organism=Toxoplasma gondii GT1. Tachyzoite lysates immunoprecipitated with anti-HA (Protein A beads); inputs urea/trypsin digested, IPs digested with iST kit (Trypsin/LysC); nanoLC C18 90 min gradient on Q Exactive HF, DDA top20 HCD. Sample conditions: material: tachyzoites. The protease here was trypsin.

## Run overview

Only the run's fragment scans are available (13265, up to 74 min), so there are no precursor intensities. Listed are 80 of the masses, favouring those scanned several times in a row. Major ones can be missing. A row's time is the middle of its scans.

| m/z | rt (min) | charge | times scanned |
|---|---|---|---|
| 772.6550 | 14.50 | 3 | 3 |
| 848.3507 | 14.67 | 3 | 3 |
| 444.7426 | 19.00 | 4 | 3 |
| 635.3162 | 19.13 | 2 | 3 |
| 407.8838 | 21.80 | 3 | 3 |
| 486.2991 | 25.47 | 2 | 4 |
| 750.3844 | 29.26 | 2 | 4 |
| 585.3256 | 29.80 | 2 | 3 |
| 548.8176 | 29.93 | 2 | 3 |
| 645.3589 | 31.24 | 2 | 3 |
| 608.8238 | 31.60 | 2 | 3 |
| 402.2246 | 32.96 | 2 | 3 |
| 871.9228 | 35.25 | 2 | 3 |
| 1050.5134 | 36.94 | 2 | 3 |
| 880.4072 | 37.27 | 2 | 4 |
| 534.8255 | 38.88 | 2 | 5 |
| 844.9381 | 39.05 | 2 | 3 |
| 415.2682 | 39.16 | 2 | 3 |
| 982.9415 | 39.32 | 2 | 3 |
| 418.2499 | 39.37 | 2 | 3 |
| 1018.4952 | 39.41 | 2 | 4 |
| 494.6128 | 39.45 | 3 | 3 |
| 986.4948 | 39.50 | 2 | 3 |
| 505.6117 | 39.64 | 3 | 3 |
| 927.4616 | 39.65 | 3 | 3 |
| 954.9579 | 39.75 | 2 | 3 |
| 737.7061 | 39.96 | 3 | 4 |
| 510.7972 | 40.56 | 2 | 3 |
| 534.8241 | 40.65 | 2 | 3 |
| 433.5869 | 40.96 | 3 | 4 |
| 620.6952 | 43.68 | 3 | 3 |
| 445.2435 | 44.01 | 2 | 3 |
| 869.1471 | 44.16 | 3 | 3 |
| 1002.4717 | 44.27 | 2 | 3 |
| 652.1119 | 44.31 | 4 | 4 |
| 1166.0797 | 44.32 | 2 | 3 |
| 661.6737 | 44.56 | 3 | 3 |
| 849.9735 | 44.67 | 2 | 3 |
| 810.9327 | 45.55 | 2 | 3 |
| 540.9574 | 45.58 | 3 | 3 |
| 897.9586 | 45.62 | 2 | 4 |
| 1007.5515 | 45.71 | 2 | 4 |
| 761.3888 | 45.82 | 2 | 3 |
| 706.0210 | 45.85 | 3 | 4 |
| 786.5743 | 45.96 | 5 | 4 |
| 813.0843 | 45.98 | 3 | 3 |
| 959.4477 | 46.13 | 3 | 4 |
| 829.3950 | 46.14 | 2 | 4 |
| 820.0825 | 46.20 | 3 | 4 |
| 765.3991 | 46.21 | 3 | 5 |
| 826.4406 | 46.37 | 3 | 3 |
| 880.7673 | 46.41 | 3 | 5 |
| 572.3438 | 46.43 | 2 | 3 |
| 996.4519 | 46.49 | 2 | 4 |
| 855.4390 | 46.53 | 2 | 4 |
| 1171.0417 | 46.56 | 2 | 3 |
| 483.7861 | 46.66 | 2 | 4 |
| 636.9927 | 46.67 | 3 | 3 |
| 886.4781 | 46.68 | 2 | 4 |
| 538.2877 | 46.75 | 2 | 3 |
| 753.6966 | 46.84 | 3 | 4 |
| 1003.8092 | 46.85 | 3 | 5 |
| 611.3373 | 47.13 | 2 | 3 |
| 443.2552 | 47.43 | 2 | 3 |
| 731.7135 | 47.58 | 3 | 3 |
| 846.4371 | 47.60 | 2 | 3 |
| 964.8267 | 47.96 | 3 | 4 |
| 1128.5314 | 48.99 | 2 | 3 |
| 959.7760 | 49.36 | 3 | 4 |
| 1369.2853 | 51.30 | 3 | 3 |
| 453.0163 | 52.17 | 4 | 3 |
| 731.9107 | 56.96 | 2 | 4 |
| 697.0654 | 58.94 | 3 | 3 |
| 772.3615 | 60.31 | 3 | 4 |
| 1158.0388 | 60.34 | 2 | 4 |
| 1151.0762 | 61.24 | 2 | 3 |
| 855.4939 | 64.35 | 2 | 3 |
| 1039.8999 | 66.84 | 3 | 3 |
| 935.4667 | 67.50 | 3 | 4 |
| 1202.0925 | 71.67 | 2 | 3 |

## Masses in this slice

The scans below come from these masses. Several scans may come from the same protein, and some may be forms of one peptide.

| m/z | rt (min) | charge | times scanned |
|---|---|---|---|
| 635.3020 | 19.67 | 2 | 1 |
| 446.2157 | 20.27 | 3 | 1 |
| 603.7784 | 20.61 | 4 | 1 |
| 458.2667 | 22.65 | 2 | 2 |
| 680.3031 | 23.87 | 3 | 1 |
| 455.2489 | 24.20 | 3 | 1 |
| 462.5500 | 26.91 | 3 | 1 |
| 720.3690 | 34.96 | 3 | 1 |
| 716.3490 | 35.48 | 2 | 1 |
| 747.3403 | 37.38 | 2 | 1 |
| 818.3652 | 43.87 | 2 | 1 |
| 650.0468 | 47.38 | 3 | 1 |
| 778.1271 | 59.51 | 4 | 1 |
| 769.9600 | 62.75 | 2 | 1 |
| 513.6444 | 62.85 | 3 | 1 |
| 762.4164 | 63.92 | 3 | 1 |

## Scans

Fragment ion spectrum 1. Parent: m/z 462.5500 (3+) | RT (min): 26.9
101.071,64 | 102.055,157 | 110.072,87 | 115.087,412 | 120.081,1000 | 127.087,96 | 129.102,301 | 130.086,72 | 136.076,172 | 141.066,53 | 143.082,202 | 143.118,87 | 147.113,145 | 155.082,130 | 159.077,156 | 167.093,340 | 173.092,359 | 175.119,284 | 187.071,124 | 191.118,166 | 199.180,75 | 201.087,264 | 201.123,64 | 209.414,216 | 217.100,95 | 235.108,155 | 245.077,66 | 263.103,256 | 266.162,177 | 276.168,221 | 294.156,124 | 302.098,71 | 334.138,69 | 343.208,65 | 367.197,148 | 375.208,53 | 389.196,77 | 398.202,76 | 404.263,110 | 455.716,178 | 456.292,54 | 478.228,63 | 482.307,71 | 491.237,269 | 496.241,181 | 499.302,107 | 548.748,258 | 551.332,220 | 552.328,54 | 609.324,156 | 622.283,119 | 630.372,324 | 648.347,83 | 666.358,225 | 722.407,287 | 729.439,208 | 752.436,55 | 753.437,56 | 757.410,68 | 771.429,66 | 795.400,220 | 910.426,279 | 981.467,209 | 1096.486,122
Shortlist:
1. AAFDADEDFKTR: very strong, 99%
Ions assigned:
102.055  imm E
115.087  a_2+
120.081  imm F
143.082  b_2+
159.077  int DA-CO
175.119  y_1+
187.071  int DA
235.108  int FD-CO
245.077  int DE
263.103  int FD
276.168  y_2+
302.098  int DAD
334.138  int AFD
389.196  y_6-H2O++
398.202  y_6++
404.263  y_3+
455.716  y_7++
491.237  y_8++
548.748  y_9++
551.332  y_4+
622.283  y_10++
648.347  y_5-H2O+
666.358  y_5+
795.400  y_6+
910.426  y_7+
981.467  y_8+
1096.486  y_9+

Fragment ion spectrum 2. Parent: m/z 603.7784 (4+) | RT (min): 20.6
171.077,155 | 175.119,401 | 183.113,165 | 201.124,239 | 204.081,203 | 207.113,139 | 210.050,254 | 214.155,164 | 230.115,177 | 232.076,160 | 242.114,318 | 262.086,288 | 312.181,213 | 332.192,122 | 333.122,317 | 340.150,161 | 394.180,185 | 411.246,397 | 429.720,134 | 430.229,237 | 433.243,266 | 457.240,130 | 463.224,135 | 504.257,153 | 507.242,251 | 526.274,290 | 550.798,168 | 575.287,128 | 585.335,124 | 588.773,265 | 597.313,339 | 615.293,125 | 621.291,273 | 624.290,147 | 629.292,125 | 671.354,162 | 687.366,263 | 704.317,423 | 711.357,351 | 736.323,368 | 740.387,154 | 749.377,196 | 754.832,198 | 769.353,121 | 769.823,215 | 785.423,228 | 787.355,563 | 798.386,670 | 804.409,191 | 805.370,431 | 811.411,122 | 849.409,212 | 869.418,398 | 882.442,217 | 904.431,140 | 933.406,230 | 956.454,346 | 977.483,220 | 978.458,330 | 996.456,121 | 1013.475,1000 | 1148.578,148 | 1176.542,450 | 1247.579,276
Shortlist:
1. ASSKDSQTVTC(+57.02)AYGSASNADVHR: very strong, 99%
Ions assigned:
175.119  y_1+
183.113  int TV-H2O
201.124  int TV
204.081  int C(+57.02)A-CO
230.115  int QT
232.076  int C(+57.02)A
262.086  int TC(+57.02)
312.181  y_2+
333.122  int TC(+57.02)A
394.180  b_8-H2O++
411.246  y_3+
430.229  int QTVT
507.242  y_10++
526.274  y_4+
588.773  y_11++
597.313  y_5+
615.293  y_12-H2O++
624.290  y_12++
704.317  b_7+
711.357  y_6+
754.832  y_14++
787.355  b_8-H2O+
798.386  y_7+
805.370  b_8+
869.418  y_8+
904.431  b_9+
956.454  y_9+
996.456  y_10-NH3+
1013.475  y_10+
1176.542  y_11+
1247.579  y_12+

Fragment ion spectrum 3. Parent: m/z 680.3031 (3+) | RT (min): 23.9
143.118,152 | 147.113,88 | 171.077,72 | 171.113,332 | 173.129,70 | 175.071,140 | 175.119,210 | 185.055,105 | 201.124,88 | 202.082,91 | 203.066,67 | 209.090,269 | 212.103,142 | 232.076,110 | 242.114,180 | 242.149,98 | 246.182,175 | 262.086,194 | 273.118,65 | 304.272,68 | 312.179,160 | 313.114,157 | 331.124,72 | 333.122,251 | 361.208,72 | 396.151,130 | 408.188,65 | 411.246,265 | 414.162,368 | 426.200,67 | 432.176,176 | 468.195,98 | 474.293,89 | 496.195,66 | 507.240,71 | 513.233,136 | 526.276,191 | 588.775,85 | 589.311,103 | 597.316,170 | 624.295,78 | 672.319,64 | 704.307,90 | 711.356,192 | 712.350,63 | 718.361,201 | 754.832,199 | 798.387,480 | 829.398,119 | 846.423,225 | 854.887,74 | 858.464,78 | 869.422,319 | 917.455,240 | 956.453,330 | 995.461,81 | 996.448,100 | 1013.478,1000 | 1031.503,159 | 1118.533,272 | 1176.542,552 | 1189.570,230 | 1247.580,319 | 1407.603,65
Relative to scan 2, this peptide measures about 373.20 Da lighter. The peaks in common include that scan's y_9+, y_10+, y_10++, y_11+, y_11++, y_12+, y_12++ and y_14++. Moved by the same mass: that scan's b_7+ to 331.124 (b_3+ here), b_8+ to 432.176 (b_4+ here).
Shortlist:
1. DSQTVTC(+57.02)AYGSASNADVHR: very strong, 99%
Ions assigned:
173.129  int TV-CO
175.071  a_2+
175.119  y_1+
185.055  b_2-H2O+
201.124  int TV
202.082  int SN
203.066  b_2+
232.076  int C(+57.02)A
262.086  int TC(+57.02)
273.118  int ASN
312.179  y_2+
313.114  b_3-H2O+
331.124  b_3+
333.122  int TC(+57.02)A
411.246  y_3+
414.162  b_4-H2O+
432.176  b_4+
507.240  y_10++
513.233  b_5-H2O+
526.276  y_4+
588.775  y_11++
597.316  y_5+
624.295  y_12++
704.307  y_13++
711.356  y_6+
754.832  y_14++
798.387  y_7+
854.887  y_16++
869.422  y_8+
956.453  y_9+
995.461  y_10-H2O+
996.448  y_10-NH3+
1013.478  y_10+
1176.542  y_11+
1247.580  y_12+
1407.603  y_13+

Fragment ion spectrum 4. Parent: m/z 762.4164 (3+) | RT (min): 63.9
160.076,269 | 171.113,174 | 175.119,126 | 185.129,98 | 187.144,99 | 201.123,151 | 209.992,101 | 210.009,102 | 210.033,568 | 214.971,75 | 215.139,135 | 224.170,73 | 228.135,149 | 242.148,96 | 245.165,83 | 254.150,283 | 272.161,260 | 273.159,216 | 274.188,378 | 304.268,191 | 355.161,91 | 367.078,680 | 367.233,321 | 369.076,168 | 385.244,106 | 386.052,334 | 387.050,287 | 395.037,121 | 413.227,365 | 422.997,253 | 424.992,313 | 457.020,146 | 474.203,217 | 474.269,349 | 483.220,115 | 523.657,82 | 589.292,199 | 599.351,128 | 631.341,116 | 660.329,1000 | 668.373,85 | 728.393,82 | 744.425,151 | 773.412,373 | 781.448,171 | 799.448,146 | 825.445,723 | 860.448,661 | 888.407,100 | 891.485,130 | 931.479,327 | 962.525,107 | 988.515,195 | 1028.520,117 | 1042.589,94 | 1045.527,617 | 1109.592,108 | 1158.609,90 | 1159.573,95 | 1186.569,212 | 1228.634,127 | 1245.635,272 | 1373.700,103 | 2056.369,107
Shortlist:
1. AVTLLETALQSLNASIADAEVR: very strong, 99%
Ions assigned:
171.113  b_2+
175.119  y_1+
185.129  int AL
187.144  int TL-CO
201.123  int VT
215.139  int TL
228.135  int LN
242.148  int LQ
254.150  b_3-H2O+
272.161  b_3+
274.188  y_2+
367.233  b_4-H2O+
385.244  b_4+
474.269  y_4+
589.292  y_5+
660.329  y_6+
773.412  y_7+
781.448  b_8-H2O+
799.448  b_8+
860.448  y_8+
931.479  y_9+
1045.527  y_10+
1158.609  y_11+
1245.635  y_12+
1373.700  y_13+

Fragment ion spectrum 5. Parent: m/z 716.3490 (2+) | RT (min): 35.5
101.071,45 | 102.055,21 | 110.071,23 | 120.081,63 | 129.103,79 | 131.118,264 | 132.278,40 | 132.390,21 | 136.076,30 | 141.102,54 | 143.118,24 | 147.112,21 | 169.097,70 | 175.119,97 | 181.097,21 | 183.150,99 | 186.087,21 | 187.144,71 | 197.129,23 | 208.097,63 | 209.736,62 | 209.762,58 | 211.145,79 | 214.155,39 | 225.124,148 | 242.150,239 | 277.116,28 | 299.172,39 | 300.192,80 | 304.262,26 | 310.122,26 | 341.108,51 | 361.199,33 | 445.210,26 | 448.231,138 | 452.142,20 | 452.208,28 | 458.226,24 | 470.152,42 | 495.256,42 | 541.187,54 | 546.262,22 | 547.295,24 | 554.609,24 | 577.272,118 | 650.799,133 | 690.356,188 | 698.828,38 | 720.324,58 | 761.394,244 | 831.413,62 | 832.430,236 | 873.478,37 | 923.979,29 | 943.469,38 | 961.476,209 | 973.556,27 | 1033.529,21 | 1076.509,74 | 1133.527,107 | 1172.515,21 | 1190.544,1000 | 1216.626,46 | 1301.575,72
Shortlist:
1. LQGGDEAALESWR: very strong, 99%
Ions assigned:
101.071  imm Q
102.055  imm E
175.119  y_1+
186.087  int QG
214.155  a_2+
225.124  b_2-NH3+
242.150  b_2+
299.172  b_3+
361.199  y_2+
448.231  y_3+
577.272  y_4+
650.799  y_12-H2O++
690.356  y_5+
761.394  y_6+
832.430  y_7+
943.469  y_8-H2O+
961.476  y_8+
1076.509  y_9+
1133.527  y_10+
1190.544  y_11+
1301.575  y_12-NH3+
Probable second peptide in the scan: VHPNVPDDQLSLLSSGANER, charge 3, m/z 716.70; its peaks: y_5+ 546.262, b_5+ 547.295, y_7+ 720.324, y_10+ 1033.529

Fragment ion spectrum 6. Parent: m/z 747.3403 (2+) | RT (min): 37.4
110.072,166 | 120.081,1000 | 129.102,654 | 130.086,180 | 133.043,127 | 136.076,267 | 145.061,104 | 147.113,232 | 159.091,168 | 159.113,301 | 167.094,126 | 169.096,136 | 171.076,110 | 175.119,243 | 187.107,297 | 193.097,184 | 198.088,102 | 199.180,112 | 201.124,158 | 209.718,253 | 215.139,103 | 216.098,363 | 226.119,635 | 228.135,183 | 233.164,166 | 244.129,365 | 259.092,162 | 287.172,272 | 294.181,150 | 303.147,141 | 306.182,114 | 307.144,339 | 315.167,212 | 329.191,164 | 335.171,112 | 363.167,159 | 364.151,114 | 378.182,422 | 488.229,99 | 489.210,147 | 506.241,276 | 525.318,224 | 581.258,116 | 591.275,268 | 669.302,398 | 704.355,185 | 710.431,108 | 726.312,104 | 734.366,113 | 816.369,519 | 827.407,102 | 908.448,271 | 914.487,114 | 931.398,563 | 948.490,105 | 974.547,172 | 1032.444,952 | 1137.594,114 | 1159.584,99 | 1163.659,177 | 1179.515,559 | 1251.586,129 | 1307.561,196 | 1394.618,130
Shortlist:
1. VSGAFTDFYQAC(+57.02)K: very strong, 99%
Ions assigned:
120.081  imm F
129.102  y_1-H2O+
130.086  y_1-NH3+
133.043  imm C(cam)
136.076  imm Y
145.061  int SG
147.113  y_1+
159.113  a_2+
169.096  b_2-H2O+
187.107  b_2+
198.088  int SGA-H2O
216.098  int SGA
226.119  b_3-H2O+
244.129  b_3+
287.172  a_4+
307.144  y_2+
315.167  b_4+
363.167  int YQA
364.151  int FTD
378.182  y_3+
488.229  y_4-H2O+
489.210  y_4-NH3+
506.241  y_4+
581.258  y_9-H2O++
669.302  y_5+
816.369  y_6+
931.398  y_7+
1032.444  y_8+
1179.515  y_9+
1307.561  y_11+

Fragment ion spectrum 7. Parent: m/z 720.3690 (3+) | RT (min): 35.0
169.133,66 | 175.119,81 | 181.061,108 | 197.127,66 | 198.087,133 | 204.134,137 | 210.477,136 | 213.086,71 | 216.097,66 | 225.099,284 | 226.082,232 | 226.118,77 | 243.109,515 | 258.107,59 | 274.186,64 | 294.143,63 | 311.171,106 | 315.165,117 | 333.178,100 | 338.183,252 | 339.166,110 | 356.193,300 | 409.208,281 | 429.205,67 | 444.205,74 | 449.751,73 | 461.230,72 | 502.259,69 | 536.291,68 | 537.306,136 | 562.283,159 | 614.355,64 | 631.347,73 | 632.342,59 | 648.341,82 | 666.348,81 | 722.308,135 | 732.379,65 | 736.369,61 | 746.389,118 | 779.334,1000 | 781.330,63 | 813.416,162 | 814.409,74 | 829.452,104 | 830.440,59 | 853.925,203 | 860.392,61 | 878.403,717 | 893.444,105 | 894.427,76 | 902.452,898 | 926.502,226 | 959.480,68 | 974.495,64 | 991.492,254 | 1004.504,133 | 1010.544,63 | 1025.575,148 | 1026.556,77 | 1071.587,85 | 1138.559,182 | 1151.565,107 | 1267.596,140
Shortlist:
1. QNLPPVDKEFIVGC(+57.02)TQEGK: very strong, 99%
Ions assigned:
169.133  int PV-CO
197.127  int PV
204.134  y_2+
225.099  b_2-H2O+
226.082  b_2-NH3+
243.109  b_2+
258.107  int QE
315.165  y_3-H2O+
333.178  y_3+
338.183  b_3-H2O+
339.166  b_3-NH3+
356.193  b_3+
409.208  int PPVD
444.205  y_4-NH3+
461.230  y_4+
502.259  b_9-H2O++
537.306  int PPVDK
562.283  y_5+
632.342  b_6-NH3+
666.348  int PPVDKE
722.308  y_6+
746.389  b_7-H2O+
779.334  y_7+
853.925  y_15++
860.392  y_8-H2O+
878.403  y_8+
893.444  y_16-H2O++
902.452  y_16++
991.492  y_9+
1004.504  b_9-NH3+
1138.559  y_10+
1151.565  b_10-NH3+
1267.596  y_11+

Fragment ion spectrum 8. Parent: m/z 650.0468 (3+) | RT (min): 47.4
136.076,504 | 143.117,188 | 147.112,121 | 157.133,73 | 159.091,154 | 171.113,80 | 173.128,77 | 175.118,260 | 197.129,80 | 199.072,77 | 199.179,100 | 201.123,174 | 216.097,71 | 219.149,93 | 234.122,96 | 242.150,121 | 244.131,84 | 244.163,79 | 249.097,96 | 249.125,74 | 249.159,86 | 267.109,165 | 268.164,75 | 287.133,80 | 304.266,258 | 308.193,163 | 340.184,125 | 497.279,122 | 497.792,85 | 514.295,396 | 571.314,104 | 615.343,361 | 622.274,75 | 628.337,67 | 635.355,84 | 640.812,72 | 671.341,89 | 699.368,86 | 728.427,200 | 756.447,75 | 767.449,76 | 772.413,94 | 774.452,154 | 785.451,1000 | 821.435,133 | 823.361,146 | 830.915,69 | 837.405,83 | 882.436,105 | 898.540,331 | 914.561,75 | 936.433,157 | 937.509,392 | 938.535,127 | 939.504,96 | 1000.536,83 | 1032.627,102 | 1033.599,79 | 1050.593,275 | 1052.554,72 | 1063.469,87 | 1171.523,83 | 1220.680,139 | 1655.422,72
Shortlist:
1. KVLQASFYLLGITPLER: very strong, 99%
Ions assigned:
136.076  imm Y
143.117  int LG-CO
171.113  int LG
175.118  y_1+
242.150  int LQ
287.133  y_2-NH3+
340.184  int PLE
497.792  y_9-NH3++
514.295  y_4+
615.343  y_5+
728.427  y_6+
774.452  b_7+
785.451  y_7+
898.540  y_8+
937.509  b_8+
1050.593  b_9+

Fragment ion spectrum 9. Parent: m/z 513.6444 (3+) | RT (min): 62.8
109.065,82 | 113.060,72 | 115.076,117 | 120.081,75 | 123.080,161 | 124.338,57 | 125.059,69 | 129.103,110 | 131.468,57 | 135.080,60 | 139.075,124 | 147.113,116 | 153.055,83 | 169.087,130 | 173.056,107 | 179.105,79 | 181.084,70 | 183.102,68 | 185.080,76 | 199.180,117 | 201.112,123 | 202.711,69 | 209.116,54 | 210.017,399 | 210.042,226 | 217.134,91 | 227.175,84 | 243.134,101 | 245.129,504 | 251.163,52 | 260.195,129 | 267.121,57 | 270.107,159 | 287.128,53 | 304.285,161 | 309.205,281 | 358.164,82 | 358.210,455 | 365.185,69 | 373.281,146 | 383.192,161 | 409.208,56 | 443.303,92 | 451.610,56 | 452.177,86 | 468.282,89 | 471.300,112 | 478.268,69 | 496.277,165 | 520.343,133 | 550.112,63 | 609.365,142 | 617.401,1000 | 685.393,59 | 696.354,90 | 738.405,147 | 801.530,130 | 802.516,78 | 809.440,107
Shortlist:
1. GPDLLLEAIPFILK: very strong, 99%
Ions assigned:
120.081  imm F
129.103  y_1-H2O+
147.113  y_1+
260.195  y_2+
270.107  b_3+
309.205  y_5++
358.210  int IPF
365.185  b_4-H2O+
373.281  y_3+
383.192  b_4+
468.282  a_5+
471.300  int IPFI
478.268  b_5-H2O+
496.277  b_5+
520.343  y_4+
609.365  b_6+
617.401  y_5+
738.405  b_7+
801.530  y_7+
809.440  b_8+

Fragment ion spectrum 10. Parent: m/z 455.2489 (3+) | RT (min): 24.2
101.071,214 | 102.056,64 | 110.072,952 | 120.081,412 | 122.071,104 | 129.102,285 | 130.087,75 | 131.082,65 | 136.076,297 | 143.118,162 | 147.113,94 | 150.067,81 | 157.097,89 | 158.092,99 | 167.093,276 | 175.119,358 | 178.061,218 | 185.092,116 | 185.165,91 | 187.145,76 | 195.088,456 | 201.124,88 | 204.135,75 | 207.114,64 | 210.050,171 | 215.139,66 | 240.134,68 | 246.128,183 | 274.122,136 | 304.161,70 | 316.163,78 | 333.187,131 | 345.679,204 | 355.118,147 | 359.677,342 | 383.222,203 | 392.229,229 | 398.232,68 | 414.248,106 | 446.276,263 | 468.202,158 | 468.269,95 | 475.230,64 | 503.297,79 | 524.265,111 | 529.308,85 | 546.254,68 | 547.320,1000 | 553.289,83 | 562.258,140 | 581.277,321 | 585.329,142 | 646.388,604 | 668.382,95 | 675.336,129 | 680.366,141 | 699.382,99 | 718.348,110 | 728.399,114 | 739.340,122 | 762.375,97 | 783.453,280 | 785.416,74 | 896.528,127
Shortlist:
1. GHC(+57.02)LLHVTLSAR: very strong, 99%
Ions assigned:
110.072  imm H
158.092  y_1-NH3+
167.093  a_2+
175.119  y_1+
178.061  b_3++
187.145  int TL-CO
195.088  b_2+
201.124  int VT
215.139  int TL
246.128  int C(+57.02)L-CO
274.122  int C(+57.02)L
316.163  y_3-NH3+
333.187  y_3+
355.118  b_3+
359.677  b_6++
383.222  y_7-H2O++
392.229  y_7++
446.276  y_4+
468.202  b_4+
524.265  int HC(+57.02)LL
529.308  y_5-H2O+
547.320  y_5+
553.289  a_5+
581.277  b_5+
585.329  y_10++
646.388  y_6+
718.348  b_6+
783.453  y_7+
896.528  y_8+

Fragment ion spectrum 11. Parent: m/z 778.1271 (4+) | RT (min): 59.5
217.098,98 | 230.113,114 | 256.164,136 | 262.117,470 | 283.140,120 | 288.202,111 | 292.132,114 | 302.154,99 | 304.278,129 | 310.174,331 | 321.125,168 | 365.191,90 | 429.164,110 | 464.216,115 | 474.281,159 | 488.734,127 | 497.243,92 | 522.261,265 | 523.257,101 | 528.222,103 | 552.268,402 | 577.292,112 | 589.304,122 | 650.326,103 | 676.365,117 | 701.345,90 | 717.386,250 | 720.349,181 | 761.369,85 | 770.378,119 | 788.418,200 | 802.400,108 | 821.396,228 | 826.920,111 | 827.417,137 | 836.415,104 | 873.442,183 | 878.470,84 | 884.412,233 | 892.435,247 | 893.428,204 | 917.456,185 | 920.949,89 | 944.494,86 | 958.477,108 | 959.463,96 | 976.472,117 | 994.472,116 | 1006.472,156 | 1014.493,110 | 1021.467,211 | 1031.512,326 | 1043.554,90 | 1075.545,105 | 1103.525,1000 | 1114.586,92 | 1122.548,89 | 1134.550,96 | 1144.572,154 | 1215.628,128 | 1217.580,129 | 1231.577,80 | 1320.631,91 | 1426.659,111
Shortlist:
1. INHIGDWGTQFGMLIEYLHSQFPDYK: very strong, 99%
Ions assigned:
302.154  int GML
310.174  y_2+
365.191  b_3+
488.734  b_9-H2O++
522.261  y_4+
650.326  b_6+
761.369  y_12-H2O++
770.378  y_12++
826.920  y_13++
827.417  y_13++ 13C
836.415  b_7+
884.412  y_7+
892.435  y_14++
893.428  b_8+
920.949  y_15++
976.472  b_9-H2O+
994.472  b_9+
1021.467  y_8+
1122.548  b_10+
1134.550  y_9+
1426.659  y_11+
Probable second peptide in the scan: YTQAIVVLTQALNEATQAELR, charge 3, m/z 778.09; its peaks: y_2+ 288.202, b_4+ 464.216, b_6+ 676.365, y_6+ 717.386, y_9+ 1031.512, y_11+ 1215.628

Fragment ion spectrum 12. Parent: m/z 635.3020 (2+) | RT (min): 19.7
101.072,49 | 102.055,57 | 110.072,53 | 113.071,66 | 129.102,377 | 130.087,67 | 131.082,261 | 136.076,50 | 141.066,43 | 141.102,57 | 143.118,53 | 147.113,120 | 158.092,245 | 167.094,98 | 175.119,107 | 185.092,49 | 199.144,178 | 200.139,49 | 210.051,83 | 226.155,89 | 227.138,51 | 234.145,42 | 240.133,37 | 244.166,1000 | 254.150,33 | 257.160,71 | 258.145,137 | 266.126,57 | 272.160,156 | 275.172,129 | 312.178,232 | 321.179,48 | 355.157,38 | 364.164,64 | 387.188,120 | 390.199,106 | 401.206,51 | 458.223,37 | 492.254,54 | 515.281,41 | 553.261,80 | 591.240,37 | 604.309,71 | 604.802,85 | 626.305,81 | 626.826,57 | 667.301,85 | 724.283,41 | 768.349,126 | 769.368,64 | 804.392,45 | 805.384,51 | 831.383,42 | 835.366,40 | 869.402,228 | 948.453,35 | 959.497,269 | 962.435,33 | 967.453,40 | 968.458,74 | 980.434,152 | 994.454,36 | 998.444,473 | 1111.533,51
Shortlist:
1. TGLDM(+15.99)ARNGYR: very weak, 30%
Ions assigned:
131.082  a_2+
136.076  imm Y
141.066  b_2-H2O+
158.092  y_1-NH3+
175.119  y_1+
244.166  a_3+
254.150  b_3-H2O+
272.160  b_3+
387.188  b_4+
626.305  parent-H2O++
980.434  y_8-H2O+
998.444  y_8+
1111.533  y_9+

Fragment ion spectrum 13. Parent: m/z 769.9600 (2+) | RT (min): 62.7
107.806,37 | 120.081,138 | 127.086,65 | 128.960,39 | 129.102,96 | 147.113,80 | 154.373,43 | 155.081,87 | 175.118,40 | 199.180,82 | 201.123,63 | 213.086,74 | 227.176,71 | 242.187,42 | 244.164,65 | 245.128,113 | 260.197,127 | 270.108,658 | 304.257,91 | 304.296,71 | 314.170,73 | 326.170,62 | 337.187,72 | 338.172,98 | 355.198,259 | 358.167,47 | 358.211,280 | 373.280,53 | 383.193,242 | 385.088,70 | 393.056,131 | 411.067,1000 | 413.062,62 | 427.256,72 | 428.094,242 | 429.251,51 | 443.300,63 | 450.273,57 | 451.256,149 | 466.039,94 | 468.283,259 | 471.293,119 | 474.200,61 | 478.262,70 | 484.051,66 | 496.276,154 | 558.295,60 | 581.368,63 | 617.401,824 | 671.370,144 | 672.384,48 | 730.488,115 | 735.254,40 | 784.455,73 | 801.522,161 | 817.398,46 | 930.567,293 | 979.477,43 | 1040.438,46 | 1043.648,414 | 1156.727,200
Same neutral mass as scan 9, at another charge and at about the same time. Recurring here: scan 9's b_3+, b_4+, b_5+, y_1+, y_2+, y_3+, y_5+ and y_7+.
Shortlist:
1. GPDLLLEAIPFILK: very strong, 99%
Ions assigned:
120.081  imm F
127.086  a_2+
129.102  y_1-H2O+
147.113  y_1+
155.081  b_2+
199.180  int LL-CO
213.086  int PD
227.176  int LL
242.187  y_2-H2O+
245.128  int PF
260.197  y_2+
270.108  b_3+
314.170  int LEA
326.170  int PDL
355.198  a_4+
358.211  int IPF
373.280  y_3+
383.193  b_4+
427.256  int LLEA
429.251  int AIPF
468.283  a_5+
471.293  int IPFI
478.262  b_5-H2O+
496.276  b_5+
617.401  y_5+
730.488  y_6+
801.522  y_7+
930.567  y_8+
1043.648  y_9+
1156.727  y_10+

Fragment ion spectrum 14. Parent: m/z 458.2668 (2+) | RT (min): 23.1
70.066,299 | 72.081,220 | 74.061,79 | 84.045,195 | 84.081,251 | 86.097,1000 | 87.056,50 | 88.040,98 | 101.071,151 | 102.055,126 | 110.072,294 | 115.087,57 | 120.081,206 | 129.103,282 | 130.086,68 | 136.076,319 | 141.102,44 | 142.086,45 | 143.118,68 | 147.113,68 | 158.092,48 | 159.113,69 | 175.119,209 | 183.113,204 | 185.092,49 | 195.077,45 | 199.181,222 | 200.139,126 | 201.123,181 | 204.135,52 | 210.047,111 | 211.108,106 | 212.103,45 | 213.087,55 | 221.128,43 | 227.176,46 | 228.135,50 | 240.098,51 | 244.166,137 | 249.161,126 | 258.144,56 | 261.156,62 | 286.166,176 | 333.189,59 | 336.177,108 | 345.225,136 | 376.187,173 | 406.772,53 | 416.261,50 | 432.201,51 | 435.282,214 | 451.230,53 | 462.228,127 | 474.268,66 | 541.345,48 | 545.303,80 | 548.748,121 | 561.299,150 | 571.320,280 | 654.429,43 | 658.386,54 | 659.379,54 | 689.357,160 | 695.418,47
Shortlist:
1. LLQVEASR: very strong, 98%
Ions assigned:
72.081  imm V
84.045  imm E-H2O
86.097  imm L/I
101.071  imm Q
102.055  imm E
158.092  y_1-NH3+
175.119  y_1+
199.181  a_2+
227.176  b_2+
333.189  y_3+
336.177  y_6-H2O++
462.228  y_4+
561.299  y_5+
689.357  y_6+

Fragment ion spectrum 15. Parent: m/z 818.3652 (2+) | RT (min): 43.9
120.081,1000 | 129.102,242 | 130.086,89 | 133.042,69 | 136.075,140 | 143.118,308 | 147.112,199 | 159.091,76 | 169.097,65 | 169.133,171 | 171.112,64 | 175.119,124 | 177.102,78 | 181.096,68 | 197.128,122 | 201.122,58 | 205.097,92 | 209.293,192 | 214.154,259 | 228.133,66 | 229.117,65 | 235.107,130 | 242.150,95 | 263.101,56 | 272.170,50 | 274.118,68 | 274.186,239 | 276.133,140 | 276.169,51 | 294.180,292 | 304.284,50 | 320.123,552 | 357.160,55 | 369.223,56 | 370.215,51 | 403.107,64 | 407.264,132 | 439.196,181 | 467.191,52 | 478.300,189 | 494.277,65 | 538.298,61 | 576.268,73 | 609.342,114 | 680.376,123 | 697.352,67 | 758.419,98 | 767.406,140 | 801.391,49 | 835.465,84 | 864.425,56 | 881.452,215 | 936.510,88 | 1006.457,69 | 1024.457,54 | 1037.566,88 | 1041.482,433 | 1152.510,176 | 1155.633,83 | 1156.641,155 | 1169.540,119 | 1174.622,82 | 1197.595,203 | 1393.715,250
Shortlist:
1. FGDFQC(+57.02)NSAMALFK: very strong, 99%
Ions assigned:
120.081  imm F
129.102  y_1-H2O+
130.086  y_1-NH3+
133.042  imm C(cam)
147.112  y_1+
177.102  a_2+
205.097  b_2+
235.107  int DF-CO
263.101  int DF
276.133  int FQ
276.169  y_2-H2O+
294.180  y_2+
320.123  b_3+
407.264  y_3+
439.196  a_4+
467.191  b_4+
478.300  y_4+
576.268  y_10-H2O++
609.342  y_5+
680.376  y_6+
767.406  y_7+
864.425  y_8-NH3+
881.452  y_8+
1024.457  y_9-NH3+
1041.482  y_9+
1152.510  y_10-NH3+
1169.540  y_10+

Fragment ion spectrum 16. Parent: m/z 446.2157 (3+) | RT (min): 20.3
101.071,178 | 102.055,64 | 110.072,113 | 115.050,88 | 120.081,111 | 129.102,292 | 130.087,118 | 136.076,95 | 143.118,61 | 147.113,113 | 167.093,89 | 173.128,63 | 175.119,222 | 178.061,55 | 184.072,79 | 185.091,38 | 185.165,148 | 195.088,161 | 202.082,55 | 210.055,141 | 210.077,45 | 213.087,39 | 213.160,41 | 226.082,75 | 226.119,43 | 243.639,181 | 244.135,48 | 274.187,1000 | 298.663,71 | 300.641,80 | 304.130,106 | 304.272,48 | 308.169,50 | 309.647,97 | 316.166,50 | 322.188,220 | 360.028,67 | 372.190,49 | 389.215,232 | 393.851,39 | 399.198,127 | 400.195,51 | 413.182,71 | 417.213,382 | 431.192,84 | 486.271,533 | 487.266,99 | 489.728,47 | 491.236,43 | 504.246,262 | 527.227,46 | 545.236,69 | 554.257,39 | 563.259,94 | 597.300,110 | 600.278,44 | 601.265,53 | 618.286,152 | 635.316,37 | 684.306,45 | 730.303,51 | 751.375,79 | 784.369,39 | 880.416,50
Shortlist: no confident match

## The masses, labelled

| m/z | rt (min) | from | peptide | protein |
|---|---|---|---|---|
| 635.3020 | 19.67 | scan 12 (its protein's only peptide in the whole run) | TGLDM(+15.99)ARNGYR (only a guess) | Guanylate-binding protein (S7W177), if the peptide is right (rests on one peptide) |
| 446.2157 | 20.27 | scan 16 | unassigned | - |
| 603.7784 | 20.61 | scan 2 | ASSKDSQTVTC(+57.02)AYGSASNADVHR | SAG-related sequence SRS51 (S7W107) |
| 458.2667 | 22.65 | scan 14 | LLQVEASR | 1,4-alpha-glucan branching enzyme (A0A125YK23) |
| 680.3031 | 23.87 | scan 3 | DSQTVTC(+57.02)AYGSASNADVHR | SAG-related sequence SRS51 (S7W107) |
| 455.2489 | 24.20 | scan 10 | GHC(+57.02)LLHVTLSAR | SAG-related sequence SRS51 (S7W107) |
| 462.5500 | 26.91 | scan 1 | AAFDADEDFKTR | arginine--tRNA ligase (S7UKP6) |
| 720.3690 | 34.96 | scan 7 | QNLPPVDKEFIVGC(+57.02)TQEGK | SAG-related sequence SRS51 (S7W107) |
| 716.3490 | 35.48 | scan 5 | LQGGDEAALESWR | arginine--tRNA ligase (S7UKP6) |
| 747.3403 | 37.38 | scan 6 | VSGAFTDFYQAC(+57.02)K | arginine--tRNA ligase (S7UKP6) |
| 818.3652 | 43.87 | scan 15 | FGDFQC(+57.02)NSAMALFK | arginine--tRNA ligase (S7UKP6) |
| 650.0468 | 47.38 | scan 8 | KVLQASFYLLGITPLER | arginine--tRNA ligase (S7UKP6) |
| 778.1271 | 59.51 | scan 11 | INHIGDWGTQFGMLIEYLHSQFPDYK | arginine--tRNA ligase (S7UKP6) |
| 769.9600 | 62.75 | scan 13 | GPDLLLEAIPFILK | 1,4-alpha-glucan branching enzyme (A0A125YK23) |
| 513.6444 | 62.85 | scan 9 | GPDLLLEAIPFILK | 1,4-alpha-glucan branching enzyme (A0A125YK23) |
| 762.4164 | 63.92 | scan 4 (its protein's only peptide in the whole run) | AVTLLETALQSLNASIADAEVR | Tetratricopeptide repeat-containing protein (A0A125YNK4) (rests on one peptide) |

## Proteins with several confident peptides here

- Scans 1, 5, 6, 8, 11 and 15: 6 peptides of arginine--tRNA ligase (TGGT1_210840, S7UKP6). These scans cover residues 34-47, 162-187, 205-216, 224-236, 547-559 and 578-594 of its 595 residues.
- Scans 2, 3, 7 and 10: 4 peptides of SAG-related sequence SRS51 (TGGT1_308840, S7W107). These scans cover residues 173-226 of its 360 residues.
- Scans 9, 13 and 14: 2 peptides of 1,4-alpha-glucan branching enzyme (TGGT1_209960, A0A125YK23). These scans cover residues 1139-1146 and 1279-1292 of its 1707 residues.